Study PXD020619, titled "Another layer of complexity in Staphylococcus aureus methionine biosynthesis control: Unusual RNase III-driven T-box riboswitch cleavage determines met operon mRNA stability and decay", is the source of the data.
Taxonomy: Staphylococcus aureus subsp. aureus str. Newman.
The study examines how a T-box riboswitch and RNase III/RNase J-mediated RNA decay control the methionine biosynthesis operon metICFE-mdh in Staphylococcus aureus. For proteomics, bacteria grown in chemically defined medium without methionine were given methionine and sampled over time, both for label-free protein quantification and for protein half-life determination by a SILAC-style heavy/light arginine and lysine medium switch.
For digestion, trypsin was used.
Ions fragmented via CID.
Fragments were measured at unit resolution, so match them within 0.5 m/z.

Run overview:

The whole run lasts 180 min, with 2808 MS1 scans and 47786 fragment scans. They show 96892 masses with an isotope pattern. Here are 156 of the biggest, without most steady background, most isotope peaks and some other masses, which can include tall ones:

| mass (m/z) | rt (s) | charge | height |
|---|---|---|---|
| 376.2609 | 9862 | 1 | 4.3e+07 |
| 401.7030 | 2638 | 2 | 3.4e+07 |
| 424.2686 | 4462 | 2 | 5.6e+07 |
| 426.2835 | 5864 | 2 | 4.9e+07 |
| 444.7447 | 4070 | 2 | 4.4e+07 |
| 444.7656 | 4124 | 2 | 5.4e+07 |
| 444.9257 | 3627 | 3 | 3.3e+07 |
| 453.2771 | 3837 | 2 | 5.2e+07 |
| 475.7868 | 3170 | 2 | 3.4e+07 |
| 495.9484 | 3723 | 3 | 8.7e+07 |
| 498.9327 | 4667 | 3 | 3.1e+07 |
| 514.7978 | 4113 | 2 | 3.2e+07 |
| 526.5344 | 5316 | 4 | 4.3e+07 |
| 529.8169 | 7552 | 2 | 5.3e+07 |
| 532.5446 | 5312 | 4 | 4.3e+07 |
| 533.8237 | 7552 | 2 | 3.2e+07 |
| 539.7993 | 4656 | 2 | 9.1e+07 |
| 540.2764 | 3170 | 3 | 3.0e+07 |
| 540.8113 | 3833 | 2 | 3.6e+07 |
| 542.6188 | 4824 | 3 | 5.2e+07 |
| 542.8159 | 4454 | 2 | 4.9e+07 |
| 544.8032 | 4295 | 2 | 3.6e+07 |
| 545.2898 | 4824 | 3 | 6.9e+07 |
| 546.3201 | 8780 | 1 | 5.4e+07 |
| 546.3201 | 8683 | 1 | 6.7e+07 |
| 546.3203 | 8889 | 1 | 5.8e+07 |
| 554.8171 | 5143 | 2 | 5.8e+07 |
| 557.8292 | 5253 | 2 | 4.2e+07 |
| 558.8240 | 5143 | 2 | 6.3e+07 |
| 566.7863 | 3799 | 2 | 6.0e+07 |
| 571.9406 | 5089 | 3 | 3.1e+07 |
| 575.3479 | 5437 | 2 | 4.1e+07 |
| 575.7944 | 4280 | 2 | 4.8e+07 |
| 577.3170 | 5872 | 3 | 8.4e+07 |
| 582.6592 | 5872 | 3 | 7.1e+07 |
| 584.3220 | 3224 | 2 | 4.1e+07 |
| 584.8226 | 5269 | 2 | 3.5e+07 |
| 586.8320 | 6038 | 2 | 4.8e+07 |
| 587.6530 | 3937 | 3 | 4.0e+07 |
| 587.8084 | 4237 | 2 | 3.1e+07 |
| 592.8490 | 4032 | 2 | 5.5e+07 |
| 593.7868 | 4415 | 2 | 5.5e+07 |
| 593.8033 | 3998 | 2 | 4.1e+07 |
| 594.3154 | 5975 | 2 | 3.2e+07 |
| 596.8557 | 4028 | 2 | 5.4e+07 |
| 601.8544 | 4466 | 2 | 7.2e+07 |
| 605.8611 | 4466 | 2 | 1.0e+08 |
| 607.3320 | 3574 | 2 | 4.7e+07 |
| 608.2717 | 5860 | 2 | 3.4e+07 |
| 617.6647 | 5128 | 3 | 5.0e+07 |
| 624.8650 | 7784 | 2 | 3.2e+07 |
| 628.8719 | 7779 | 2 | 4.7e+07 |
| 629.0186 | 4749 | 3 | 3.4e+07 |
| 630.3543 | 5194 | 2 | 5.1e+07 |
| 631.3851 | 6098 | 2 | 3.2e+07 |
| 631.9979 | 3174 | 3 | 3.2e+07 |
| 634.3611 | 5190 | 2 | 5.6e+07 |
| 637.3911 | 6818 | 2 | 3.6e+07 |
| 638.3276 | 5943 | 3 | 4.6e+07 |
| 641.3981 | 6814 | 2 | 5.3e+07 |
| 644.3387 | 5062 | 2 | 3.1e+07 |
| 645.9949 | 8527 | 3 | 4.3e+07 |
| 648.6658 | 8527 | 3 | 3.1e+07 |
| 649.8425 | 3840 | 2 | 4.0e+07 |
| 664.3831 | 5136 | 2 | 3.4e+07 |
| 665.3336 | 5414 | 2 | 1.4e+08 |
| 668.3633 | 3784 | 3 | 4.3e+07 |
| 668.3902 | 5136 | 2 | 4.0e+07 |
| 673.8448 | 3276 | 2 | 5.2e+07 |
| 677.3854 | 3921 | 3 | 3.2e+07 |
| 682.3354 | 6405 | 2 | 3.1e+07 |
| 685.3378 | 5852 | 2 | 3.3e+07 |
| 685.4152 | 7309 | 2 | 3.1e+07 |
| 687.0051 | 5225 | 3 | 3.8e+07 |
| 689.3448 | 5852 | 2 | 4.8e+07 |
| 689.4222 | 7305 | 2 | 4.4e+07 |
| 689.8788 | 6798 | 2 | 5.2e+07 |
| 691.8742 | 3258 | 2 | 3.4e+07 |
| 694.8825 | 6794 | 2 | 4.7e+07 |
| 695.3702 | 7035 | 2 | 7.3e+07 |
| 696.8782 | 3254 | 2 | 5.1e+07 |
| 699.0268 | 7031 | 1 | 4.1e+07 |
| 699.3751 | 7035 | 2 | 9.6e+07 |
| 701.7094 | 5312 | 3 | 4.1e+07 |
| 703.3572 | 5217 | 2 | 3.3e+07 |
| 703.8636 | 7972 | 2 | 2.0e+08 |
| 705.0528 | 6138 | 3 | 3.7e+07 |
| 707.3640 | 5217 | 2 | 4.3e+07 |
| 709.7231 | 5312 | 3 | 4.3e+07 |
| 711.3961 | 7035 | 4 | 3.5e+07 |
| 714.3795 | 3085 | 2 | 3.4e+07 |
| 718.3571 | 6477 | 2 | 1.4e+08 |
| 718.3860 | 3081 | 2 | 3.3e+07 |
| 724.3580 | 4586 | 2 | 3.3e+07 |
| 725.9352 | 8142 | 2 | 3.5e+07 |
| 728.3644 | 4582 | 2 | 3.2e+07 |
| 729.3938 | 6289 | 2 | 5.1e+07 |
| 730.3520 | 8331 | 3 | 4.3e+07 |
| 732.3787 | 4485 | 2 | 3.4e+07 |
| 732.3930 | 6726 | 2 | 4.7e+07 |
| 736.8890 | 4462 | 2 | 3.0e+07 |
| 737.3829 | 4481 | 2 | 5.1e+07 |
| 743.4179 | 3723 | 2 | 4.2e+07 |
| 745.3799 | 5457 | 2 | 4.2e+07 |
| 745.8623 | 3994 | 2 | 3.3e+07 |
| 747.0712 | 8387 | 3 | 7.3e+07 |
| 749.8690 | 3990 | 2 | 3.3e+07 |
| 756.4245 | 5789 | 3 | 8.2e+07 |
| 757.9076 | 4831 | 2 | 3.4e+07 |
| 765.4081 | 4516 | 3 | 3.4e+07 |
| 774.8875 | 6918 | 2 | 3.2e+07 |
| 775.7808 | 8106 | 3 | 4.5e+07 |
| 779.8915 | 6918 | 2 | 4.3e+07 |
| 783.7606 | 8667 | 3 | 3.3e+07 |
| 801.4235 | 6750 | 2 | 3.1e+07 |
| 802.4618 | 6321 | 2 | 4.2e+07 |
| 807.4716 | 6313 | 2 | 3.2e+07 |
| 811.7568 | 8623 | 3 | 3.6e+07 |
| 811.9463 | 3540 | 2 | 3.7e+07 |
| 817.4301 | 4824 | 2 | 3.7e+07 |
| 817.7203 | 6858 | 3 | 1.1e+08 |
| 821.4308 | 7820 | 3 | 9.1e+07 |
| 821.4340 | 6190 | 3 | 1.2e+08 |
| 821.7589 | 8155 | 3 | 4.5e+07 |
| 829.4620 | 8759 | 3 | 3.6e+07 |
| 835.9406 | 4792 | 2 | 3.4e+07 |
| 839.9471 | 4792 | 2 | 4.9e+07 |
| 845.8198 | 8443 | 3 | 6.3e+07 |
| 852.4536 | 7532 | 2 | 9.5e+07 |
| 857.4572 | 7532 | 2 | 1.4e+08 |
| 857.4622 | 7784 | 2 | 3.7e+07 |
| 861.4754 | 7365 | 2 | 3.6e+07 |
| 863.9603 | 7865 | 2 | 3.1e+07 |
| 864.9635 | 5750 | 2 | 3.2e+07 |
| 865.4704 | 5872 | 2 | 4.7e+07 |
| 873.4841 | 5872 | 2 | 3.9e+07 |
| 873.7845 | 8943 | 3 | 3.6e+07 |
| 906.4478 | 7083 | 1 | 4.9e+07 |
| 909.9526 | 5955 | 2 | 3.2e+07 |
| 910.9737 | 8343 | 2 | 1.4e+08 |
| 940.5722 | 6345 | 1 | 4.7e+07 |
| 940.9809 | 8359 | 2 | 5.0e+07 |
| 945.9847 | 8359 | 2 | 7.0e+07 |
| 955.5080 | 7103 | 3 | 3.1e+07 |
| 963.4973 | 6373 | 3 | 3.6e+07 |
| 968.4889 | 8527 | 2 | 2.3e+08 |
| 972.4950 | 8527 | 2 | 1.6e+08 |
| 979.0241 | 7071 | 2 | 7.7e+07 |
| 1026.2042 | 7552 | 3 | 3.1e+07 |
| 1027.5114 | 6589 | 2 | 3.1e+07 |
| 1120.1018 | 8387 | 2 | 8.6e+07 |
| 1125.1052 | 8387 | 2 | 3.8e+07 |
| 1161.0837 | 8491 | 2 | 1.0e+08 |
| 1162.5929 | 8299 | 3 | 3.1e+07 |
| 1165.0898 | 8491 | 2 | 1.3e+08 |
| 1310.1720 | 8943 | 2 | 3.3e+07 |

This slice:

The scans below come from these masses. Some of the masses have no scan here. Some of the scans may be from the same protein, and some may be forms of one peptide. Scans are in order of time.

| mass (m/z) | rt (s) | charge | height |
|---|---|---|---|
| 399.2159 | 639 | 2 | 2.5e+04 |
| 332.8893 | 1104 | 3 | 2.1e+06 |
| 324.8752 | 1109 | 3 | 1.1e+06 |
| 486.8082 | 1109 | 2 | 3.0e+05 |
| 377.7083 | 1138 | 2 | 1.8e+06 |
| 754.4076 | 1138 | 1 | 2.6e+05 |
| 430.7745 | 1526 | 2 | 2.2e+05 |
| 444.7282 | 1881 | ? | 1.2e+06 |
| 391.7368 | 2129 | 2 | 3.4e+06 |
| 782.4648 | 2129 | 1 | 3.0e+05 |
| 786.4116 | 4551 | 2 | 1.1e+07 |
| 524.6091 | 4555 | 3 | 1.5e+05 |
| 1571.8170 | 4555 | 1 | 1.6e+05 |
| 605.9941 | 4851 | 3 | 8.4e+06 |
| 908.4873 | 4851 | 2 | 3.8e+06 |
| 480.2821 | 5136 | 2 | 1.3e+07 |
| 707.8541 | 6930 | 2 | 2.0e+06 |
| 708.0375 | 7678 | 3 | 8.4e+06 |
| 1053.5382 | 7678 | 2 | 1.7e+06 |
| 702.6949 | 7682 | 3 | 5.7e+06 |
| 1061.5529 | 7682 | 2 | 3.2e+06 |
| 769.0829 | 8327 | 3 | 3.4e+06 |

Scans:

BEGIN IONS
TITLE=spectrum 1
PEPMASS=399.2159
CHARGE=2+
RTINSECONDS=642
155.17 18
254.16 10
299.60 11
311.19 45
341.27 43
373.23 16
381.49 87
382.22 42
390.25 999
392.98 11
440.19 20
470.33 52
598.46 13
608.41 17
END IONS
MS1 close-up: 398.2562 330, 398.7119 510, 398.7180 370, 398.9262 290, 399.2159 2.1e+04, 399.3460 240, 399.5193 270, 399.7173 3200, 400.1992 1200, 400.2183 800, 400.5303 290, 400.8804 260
Best candidate: QAQESVK(+8) - very high
Protein: Small ribosomal subunit protein uS2 (rpsB, A6QGF6)
Peak identities:
- 155.17: y1
- 311.19: b3-NH3
- 341.27: y3
- 390.25: prec-H2O 2+
- 470.33: y4

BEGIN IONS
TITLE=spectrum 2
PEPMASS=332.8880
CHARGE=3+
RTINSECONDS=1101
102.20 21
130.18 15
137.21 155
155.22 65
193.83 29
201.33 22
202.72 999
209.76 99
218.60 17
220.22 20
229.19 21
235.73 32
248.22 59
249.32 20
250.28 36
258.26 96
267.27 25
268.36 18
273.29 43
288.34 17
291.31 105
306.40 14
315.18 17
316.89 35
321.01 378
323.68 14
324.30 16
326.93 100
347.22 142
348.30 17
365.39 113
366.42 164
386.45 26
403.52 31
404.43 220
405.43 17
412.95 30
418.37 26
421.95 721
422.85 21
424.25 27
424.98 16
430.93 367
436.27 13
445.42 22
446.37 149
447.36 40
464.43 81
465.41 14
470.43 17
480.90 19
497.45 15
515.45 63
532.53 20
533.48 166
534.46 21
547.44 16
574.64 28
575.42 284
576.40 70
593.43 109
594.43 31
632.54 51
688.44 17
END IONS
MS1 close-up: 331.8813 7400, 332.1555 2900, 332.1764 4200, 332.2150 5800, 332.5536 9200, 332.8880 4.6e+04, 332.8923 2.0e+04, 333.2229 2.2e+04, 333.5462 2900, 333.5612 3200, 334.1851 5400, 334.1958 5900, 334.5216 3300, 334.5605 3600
Best candidate: K(+8)EVVELK(+8)K(+8) - very high
Protein: Small ribosomal subunit protein uS2 (rpsB, A6QGF6)
Peak identities:
- 137.21: y1-H2O
- 155.22: y1
- 202.72: y3 2+
- 248.22: b2-H2O
- 258.26: y4-H2O 2+
- 267.27: y4 2+
- 273.29: y2-H2O
- 291.31: y2
- 316.89: y5 2+
- 326.93: prec-H2O 3+
- 347.22: b3-H2O
- 365.39: b3
- 366.42: y6 2+
- 386.45: y3-H2O
- 404.43: y3
- 405.43: y3 M+1
- 421.95: b7 2+
- 430.93: y7 2+
- 446.37: b4-H2O
- 464.43: b4
- 465.41: b4 M+1
- 515.45: y4-H2O
- 533.48: y4
- 534.46: y4 M+1
- 575.42: b5-H2O
- 593.43: b5
- 594.43: b5 M+1
- 632.54: y5

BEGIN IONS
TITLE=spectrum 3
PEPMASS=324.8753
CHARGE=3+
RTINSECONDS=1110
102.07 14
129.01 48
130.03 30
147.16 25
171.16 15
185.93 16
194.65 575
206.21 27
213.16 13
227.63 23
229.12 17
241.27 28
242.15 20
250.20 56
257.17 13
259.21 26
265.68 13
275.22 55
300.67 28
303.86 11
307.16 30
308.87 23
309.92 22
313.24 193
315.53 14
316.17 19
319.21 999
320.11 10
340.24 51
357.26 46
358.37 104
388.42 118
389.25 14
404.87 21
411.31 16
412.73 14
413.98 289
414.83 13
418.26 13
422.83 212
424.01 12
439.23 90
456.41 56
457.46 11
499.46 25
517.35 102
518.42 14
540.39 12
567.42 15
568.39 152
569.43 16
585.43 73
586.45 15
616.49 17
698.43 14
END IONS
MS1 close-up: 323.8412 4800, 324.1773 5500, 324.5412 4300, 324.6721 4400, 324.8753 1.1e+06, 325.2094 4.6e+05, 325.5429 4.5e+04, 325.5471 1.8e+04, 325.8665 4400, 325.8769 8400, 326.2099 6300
Best candidate: KEVVELKK - very high
Protein: Small ribosomal subunit protein uS2 (rpsB, A6QGF6)
Peak identities:
- 147.16: y1
- 194.65: y3 2+
- 250.20: y4-H2O 2+
- 259.21: y4 2+
- 275.22: y2
- 308.87: y5 2+
- 319.21: prec-H2O 3+
- 340.24: b3-NH3
- 357.26: b3
- 358.37: y6 2+
- 388.42: y3
- 389.25: y3 M+1
- 404.87: b7-H2O 2+
- 413.98: b7 2+ or y7-H2O 2+
- 422.83: y7 2+
- 456.41: b4
- 457.46: b4 M+1
- 517.35: y4
- 518.42: y4 M+1
- 568.39: b5-NH3
- 569.43: b5-NH3 M+1
- 585.43: b5
- 586.45: b5 M+1

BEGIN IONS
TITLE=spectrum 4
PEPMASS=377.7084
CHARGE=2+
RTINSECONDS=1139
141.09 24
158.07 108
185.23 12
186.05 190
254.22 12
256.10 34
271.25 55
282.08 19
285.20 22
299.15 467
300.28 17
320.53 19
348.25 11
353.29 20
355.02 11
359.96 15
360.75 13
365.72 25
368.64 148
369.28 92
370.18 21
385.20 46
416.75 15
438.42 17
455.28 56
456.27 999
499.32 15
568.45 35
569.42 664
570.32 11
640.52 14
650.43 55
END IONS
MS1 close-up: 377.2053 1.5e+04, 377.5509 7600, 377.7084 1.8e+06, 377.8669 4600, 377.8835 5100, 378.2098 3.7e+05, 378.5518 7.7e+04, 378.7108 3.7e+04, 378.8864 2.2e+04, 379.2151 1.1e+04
Best candidate: NAIAEAR(+10) - very high
Protein: Small ribosomal subunit protein uS2 (rpsB, A6QGF6)
Peak identities:
- 158.07: a2
- 186.05: b2
- 256.10: y2
- 271.25: a3
- 285.20: y5 2+
- 299.15: b3
- 368.64: prec-H2O 2+
- 370.18: b4
- 385.20: y3
- 456.27: y4
- 569.42: y5

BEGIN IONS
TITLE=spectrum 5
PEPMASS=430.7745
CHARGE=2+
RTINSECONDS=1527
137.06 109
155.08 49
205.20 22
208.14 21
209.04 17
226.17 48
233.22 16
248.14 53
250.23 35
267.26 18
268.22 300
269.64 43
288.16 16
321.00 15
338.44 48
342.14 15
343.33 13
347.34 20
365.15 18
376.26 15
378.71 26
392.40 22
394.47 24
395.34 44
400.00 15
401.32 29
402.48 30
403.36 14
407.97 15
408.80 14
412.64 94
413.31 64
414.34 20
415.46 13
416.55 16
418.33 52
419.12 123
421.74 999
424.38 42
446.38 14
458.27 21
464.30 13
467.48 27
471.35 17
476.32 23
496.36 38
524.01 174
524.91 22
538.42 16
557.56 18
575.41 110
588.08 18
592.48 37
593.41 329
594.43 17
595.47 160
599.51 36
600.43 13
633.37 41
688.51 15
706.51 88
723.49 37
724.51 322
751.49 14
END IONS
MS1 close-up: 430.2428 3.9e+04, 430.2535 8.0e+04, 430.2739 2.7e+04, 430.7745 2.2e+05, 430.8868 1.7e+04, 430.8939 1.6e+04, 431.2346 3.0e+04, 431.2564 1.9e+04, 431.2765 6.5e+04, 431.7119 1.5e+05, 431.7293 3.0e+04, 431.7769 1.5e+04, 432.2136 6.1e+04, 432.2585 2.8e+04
Relative to scan 2, this peptide measures about 136.11 Da lighter. Shared peaks include scan 2's b5 and y1. Shifted by that mass: scan 2's y3 to 268.22 (y2 here), y5 to 496.36 (y4 here).
Best candidate: K(+8)EVVELK(+8) - very high
Protein: Small ribosomal subunit protein uS2 (rpsB, A6QGF6)
Peak identities:
- 137.06: y1-H2O
- 155.08: y1
- 248.14: b2-H2O
- 250.23: y2-H2O
- 268.22: y2
- 347.34: b3-H2O
- 421.74: prec-H2O 2+
- 496.36: y4
- 575.41: b5-H2O
- 593.41: b5
- 594.43: b5 M+1
- 595.47: y5
- 706.51: b6
- 724.51: y6

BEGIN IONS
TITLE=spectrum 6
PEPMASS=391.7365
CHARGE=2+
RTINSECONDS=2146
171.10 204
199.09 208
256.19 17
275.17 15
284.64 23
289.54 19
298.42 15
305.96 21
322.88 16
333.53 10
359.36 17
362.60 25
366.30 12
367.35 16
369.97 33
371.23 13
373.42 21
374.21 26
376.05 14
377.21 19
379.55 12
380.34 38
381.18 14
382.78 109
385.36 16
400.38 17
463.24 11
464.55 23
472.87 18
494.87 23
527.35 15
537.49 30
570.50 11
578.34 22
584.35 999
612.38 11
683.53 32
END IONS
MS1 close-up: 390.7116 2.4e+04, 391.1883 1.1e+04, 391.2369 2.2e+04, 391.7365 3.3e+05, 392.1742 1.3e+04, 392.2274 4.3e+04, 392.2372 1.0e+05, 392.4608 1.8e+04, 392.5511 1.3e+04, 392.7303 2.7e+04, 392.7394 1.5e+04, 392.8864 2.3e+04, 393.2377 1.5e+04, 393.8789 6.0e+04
Best candidate: VVGFQPK(+8) - high
Protein: Thioredoxin (trxA, P0A0K6)
Peak identities:
- 171.10: a2
- 199.09: b2
- 380.34: y3
- 381.18: y3 M+1
- 382.78: prec-H2O 2+
- 584.35: y5
- 683.53: y6

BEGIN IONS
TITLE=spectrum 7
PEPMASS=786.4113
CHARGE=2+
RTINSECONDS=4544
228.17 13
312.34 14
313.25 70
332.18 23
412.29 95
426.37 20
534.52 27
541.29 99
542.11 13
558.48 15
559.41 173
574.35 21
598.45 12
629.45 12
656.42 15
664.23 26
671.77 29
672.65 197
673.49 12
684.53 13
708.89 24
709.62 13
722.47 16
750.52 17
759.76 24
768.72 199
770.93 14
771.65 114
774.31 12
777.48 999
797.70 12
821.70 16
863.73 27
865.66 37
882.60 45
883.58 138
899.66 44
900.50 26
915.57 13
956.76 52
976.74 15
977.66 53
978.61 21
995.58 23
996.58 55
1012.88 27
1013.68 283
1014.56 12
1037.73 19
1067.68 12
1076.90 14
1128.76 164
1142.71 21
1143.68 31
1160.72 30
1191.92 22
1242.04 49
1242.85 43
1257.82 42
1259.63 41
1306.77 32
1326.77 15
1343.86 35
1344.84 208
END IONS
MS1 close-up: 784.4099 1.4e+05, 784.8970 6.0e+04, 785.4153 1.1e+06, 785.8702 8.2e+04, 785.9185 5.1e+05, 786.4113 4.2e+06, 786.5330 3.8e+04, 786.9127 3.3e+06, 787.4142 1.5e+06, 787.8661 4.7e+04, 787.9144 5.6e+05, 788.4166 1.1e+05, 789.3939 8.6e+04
Best candidate: QVSEDGGQVLFVGTK(+8) - very high
Protein: Small ribosomal subunit protein uS2 (rpsB, A6QGF6)
Peak identities:
- 313.25: y3
- 412.29: y4
- 426.37: b4-H2O
- 541.29: b5-H2O
- 542.11: b5-H2O M+1
- 559.41: b5 or y5
- 672.65: y6
- 771.65: y7
- 777.48: prec-H2O 2+
- 883.58: b9-NH3
- 899.66: y8
- 900.50: b9
- 956.76: y9
- 995.58: b10-H2O
- 996.58: b10-NH3
- 1013.68: y10
- 1014.56: y10 M+1
- 1128.76: y11
- 1142.71: b11-H2O
- 1143.68: b11-NH3
- 1160.72: b11
- 1257.82: y12
- 1259.63: b12
- 1344.84: y13

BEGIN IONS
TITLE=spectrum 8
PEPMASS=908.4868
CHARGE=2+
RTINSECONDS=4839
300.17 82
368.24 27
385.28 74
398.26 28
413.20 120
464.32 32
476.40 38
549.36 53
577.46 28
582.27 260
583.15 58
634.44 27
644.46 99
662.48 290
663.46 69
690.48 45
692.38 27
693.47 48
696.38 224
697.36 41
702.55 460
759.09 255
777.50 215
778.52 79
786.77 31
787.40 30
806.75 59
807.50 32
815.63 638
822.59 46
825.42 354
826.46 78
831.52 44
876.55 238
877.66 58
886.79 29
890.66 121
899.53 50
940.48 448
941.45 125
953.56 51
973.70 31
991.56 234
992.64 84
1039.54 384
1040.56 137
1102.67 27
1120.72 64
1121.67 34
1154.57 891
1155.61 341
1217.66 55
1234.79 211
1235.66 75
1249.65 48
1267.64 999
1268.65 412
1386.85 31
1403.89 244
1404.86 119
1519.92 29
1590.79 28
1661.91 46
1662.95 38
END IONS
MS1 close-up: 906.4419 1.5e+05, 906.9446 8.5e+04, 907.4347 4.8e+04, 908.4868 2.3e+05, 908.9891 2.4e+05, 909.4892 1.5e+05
Best candidate: ADILK(+8)LDVDENPSTAAK(+8) - very high
Protein: Thioredoxin (trxA, P0A0K6)
Peak identities:
- 300.17: b3
- 385.28: a4
- 398.26: y4
- 413.20: b4 or y8 2+
- 549.36: b5
- 582.27: y6
- 583.15: y6 M+1
- 644.46: b6-H2O
- 662.48: b6
- 663.46: b6 M+1
- 693.47: y13-H2O 2+
- 696.38: y7
- 697.36: y7 M+1
- 702.55: y13 2+
- 759.09: y14 2+
- 777.50: b7
- 778.52: b7 M+1
- 807.50: y8-H2O
- 815.63: y15 2+
- 825.42: y8
- 826.46: y8 M+1
- 876.55: b8
- 877.66: b8 M+1
- 899.53: prec-H2O 2+
- 940.48: y9
- 941.45: y9 M+1
- 973.70: b9-H2O
- 991.56: b9
- 992.64: b9 M+1
- 1039.54: y10
- 1040.56: y10 M+1
- 1102.67: b10-H2O
- 1120.72: b10
- 1121.67: b10 M+1
- 1154.57: y11
- 1155.61: y11 M+1
- 1217.66: b11-NH3
- 1234.79: b11
- 1235.66: b11 M+1
- 1249.65: y12-H2O
- 1267.64: y12
- 1268.65: y12 M+1
- 1386.85: y13-NH3
- 1403.89: y13
- 1404.86: y13 M+1
- 1519.92: b14
- 1590.79: b15
- 1661.91: b16
- 1662.95: b16 M+1

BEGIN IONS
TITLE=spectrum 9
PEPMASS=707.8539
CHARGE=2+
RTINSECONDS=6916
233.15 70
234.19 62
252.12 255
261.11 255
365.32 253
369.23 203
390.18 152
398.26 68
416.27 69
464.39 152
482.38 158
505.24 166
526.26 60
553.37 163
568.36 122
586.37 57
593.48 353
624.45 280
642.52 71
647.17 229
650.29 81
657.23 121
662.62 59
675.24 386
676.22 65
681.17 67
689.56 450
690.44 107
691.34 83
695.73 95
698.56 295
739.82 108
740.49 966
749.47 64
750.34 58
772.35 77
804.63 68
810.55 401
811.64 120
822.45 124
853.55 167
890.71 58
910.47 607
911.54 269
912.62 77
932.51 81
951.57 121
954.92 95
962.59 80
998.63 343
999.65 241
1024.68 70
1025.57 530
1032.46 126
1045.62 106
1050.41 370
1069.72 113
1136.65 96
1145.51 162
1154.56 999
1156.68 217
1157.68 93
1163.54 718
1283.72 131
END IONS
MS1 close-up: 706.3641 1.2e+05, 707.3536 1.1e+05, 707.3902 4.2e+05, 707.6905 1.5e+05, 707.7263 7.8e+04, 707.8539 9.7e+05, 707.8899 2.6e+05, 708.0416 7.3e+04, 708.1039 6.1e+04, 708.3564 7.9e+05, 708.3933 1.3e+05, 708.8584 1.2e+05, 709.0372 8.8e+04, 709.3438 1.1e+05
Best candidate: MEEDGLFEVLPK(+8) - very high
Protein: Small ribosomal subunit protein uS2 (rpsB, A6QGF6)
Peak identities:
- 233.15: a2
- 252.12: y2
- 261.11: b2
- 365.32: y3
- 390.18: b3
- 464.39: y4
- 505.24: b4
- 593.48: y5
- 642.52: y11 2+
- 657.23: b6-H2O
- 675.24: b6
- 676.22: b6 M+1
- 740.49: y6
- 822.45: b7
- 853.55: y7
- 910.47: y8
- 911.54: y8 M+1
- 1025.57: y9
- 1032.46: b9-H2O
- 1050.41: b9
- 1136.65: y10-H2O
- 1145.51: b10-H2O
- 1154.56: y10
- 1163.54: b10
- 1283.72: y11

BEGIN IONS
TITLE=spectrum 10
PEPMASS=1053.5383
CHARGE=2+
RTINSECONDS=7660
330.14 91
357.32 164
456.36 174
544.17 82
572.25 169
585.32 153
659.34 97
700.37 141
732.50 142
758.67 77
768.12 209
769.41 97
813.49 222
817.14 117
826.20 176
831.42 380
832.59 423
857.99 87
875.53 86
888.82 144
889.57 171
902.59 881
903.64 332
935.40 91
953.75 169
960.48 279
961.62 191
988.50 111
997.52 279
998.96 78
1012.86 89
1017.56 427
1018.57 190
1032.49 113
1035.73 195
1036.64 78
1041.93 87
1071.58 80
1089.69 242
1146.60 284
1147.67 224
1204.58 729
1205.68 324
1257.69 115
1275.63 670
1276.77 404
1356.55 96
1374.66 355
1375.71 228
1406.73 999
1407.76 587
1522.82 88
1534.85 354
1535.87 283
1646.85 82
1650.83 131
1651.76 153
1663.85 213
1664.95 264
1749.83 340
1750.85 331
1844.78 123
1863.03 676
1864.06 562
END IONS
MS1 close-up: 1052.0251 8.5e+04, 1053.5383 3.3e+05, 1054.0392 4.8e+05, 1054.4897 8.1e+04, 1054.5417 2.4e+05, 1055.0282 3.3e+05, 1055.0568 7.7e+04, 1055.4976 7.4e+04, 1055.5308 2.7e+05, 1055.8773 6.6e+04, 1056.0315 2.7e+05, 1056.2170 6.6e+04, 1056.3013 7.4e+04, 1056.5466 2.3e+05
Best candidate: ISEIEKMEEDGLFEVLPK - very high
Protein: Small ribosomal subunit protein uS2 (rpsB, A6QGF6)
Peak identities:
- 330.14: b3
- 357.32: y3
- 456.36: y4
- 572.25: b5
- 585.32: y5
- 700.37: b6
- 732.50: y6
- 758.67: y13-H2O 2+
- 768.12: y13 2+
- 813.49: b7-H2O
- 831.42: b7
- 832.59: y14 2+
- 875.53: b15 2+
- 902.59: y8
- 903.64: y8 M+1
- 953.75: y16 2+
- 960.48: b8
- 961.62: b8 M+1
- 1017.56: y9
- 1018.57: y9 M+1
- 1071.58: b9-H2O
- 1146.60: y10
- 1147.67: y10 M+1
- 1204.58: b10
- 1205.68: b10 M+1
- 1257.69: y11-H2O
- 1275.63: y11
- 1276.77: y11 M+1
- 1356.55: b12-H2O
- 1374.66: b12
- 1375.71: b12 M+1
- 1406.73: y12
- 1407.76: y12 M+1
- 1534.85: y13
- 1535.87: y13 M+1
- 1646.85: y14-NH3
- 1650.83: b14
- 1651.76: b14 M+1
- 1663.85: y14
- 1664.95: y14 M+1
- 1749.83: b15
- 1750.85: b15 M+1
- 1863.03: b16
- 1864.06: b16 M+1

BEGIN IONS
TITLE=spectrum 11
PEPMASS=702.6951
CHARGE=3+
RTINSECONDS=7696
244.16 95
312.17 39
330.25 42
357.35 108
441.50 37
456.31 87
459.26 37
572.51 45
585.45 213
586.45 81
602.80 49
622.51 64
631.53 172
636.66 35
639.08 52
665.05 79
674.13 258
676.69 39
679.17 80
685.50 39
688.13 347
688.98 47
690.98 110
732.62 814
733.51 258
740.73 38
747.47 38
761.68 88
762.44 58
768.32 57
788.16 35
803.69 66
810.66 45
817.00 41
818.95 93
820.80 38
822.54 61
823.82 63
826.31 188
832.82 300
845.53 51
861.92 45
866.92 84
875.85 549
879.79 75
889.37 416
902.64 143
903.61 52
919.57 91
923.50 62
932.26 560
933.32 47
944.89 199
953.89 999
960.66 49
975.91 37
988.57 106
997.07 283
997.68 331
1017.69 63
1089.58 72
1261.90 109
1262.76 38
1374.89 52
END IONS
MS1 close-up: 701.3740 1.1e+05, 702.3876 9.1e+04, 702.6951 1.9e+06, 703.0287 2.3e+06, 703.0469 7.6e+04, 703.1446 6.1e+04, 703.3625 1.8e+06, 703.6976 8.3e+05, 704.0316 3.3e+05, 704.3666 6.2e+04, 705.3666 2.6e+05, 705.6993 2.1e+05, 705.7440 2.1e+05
Same neutral mass as scan 10, at another charge. Recurring here: scan 10's y4, y5, y6, y8, y9, y13 2+, y14 2+ and y16 2+.
Best candidate: ISEIEKMEEDGLFEVLPK - very high
Protein: Small ribosomal subunit protein uS2 (rpsB, A6QGF6)
Peak identities:
- 244.16: y2
- 312.17: b3-H2O
- 330.25: b3
- 357.35: y3
- 456.31: y4
- 572.51: b5
- 585.45: y5
- 586.45: y5 M+1
- 602.80: b10 2+
- 631.53: b11 2+
- 688.13: b12 2+
- 732.62: y6
- 733.51: y6 M+1
- 761.68: b13 2+
- 768.32: y13 2+
- 817.00: b14-H2O 2+
- 826.31: b14 2+
- 832.82: y14 2+
- 845.53: y7
- 875.85: b15 2+
- 889.37: y15 2+
- 902.64: y8
- 903.61: y8 M+1
- 932.26: b16 2+
- 944.89: y16-H2O 2+ or y16-NH3 2+
- 953.89: y16 2+
- 960.66: b8
- 997.07: y17 2+
- 1017.69: y9
- 1089.58: b9
- 1374.89: b12

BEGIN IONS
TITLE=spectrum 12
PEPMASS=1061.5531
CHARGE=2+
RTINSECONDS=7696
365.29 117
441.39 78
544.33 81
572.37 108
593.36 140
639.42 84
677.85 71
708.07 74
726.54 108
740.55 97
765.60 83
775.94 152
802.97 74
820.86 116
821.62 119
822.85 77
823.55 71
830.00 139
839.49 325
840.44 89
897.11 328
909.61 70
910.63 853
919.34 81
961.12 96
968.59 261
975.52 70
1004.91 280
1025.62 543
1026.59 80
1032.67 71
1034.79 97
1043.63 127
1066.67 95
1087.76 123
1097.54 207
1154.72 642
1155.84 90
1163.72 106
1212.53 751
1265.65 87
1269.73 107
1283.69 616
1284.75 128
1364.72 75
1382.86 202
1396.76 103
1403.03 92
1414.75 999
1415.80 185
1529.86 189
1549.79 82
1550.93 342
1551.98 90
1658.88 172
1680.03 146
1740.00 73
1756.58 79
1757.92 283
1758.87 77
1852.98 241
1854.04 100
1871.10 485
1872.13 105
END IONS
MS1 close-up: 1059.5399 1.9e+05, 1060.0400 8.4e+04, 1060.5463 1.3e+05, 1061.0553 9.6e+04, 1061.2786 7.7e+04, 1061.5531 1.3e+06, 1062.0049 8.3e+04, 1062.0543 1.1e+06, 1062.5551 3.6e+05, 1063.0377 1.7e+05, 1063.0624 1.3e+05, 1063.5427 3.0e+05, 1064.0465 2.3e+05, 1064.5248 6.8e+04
Relative to scan 11, the neutral mass is about 16.03 Da heavier. Recurring here: that scan's b5. Moved by the same mass, divided by the ion's charge: scan 11's y13 2+ to 775.94, y15 2+ to 897.11.
Best candidate: ISEIEK(+8)MEEDGLFEVLPK(+8) - very high
Protein: Small ribosomal subunit protein uS2 (rpsB, A6QGF6)
Peak identities:
- 365.29: y3
- 544.33: a5
- 572.37: b5
- 593.36: y5
- 708.07: y12 2+
- 740.55: y6
- 765.60: b13 2+
- 775.94: y13 2+
- 830.00: b14 2+
- 839.49: b7
- 840.44: b7 M+1
- 897.11: y15 2+
- 910.63: y8
- 968.59: b8
- 975.52: b17-H2O 2+
- 1025.62: y9
- 1026.59: y9 M+1
- 1097.54: b9
- 1154.72: y10
- 1155.84: y10 M+1
- 1212.53: b10
- 1265.65: y11-H2O
- 1269.73: b11
- 1283.69: y11
- 1284.75: y11 M+1
- 1364.72: b12-H2O
- 1382.86: b12
- 1396.76: y12-H2O
- 1414.75: y12
- 1415.80: y12 M+1
- 1529.86: b13
- 1550.93: y13
- 1551.98: y13 M+1
- 1658.88: b14
- 1680.03: y14
- 1740.00: b15-H2O
- 1757.92: b15
- 1758.87: b15 M+1
- 1852.98: b16-H2O
- 1854.04: b16-H2O M+1
- 1871.10: b16
- 1872.13: b16 M+1

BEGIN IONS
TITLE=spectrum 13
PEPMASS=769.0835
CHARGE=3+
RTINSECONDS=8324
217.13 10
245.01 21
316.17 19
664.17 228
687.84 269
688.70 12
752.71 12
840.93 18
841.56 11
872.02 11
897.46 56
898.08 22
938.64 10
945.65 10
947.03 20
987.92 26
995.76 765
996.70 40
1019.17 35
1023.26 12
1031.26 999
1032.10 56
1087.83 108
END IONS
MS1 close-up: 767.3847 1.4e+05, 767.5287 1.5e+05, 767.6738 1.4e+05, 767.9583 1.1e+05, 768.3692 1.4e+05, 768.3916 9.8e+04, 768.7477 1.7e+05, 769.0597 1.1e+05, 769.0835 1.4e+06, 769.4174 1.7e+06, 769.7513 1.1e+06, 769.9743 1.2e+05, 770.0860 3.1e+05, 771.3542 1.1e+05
Best candidate: MIAPVLEELAADYEGK(+8)ADILK(+8) - high
Protein: Thioredoxin (trxA, P0A0K6)
Peak identities:
- 245.01: b2
- 316.17: b3
- 664.17: y18 3+
- 687.84: y19 3+
- 897.46: y16 2+
- 995.76: y18 2+
- 1031.26: y19 2+
- 1087.83: y20 2+

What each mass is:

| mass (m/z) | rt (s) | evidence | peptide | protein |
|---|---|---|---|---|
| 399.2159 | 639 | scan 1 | QAQESVK(+8) | rpsB |
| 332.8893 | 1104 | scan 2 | K(+8)EVVELK(+8)K(+8) | rpsB |
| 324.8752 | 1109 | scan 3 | KEVVELKK | rpsB |
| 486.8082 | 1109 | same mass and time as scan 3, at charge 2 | KEVVELKK | rpsB |
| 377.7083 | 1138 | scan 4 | NAIAEAR(+10) | rpsB |
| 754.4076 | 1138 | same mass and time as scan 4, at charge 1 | NAIAEAR(+10) | rpsB |
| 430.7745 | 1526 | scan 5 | K(+8)EVVELK(+8) | rpsB |
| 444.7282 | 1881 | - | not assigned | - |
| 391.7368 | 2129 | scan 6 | VVGFQPK(+8) | trxA |
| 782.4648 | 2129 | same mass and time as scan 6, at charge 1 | VVGFQPK(+8) | trxA |
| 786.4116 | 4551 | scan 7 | QVSEDGGQVLFVGTK(+8) | rpsB |
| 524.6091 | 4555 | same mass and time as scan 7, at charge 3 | QVSEDGGQVLFVGTK(+8) | rpsB |
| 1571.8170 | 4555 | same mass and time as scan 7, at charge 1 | QVSEDGGQVLFVGTK(+8) | rpsB |
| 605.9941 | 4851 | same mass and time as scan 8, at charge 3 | ADILK(+8)LDVDENPSTAAK(+8) | trxA |
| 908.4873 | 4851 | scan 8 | ADILK(+8)LDVDENPSTAAK(+8) | trxA |
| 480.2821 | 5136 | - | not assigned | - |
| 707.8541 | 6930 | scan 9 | MEEDGLFEVLPK(+8) | rpsB |
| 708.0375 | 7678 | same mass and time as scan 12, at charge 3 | ISEIEK(+8)MEEDGLFEVLPK(+8) | rpsB |
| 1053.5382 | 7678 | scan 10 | ISEIEKMEEDGLFEVLPK | rpsB |
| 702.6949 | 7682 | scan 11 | ISEIEKMEEDGLFEVLPK | rpsB |
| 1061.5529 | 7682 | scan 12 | ISEIEK(+8)MEEDGLFEVLPK(+8) | rpsB |
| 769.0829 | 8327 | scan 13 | MIAPVLEELAADYEGK(+8)ADILK(+8) | trxA |

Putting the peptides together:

- Scans 1, 2, 3, 4, 5, 7, 9, 10, 11 and 12: 7 peptides of Small ribosomal subunit protein uS2 (rpsB, A6QGF6). These scans cover residues 59-73, 75-81, 114-139 and 171-177 of its 255 residues.
- Scans 6, 8 and 13: 3 peptides of Thioredoxin (trxA, P0A0K6). These scans cover residues 34-66 and 87-93 of its 104 residues.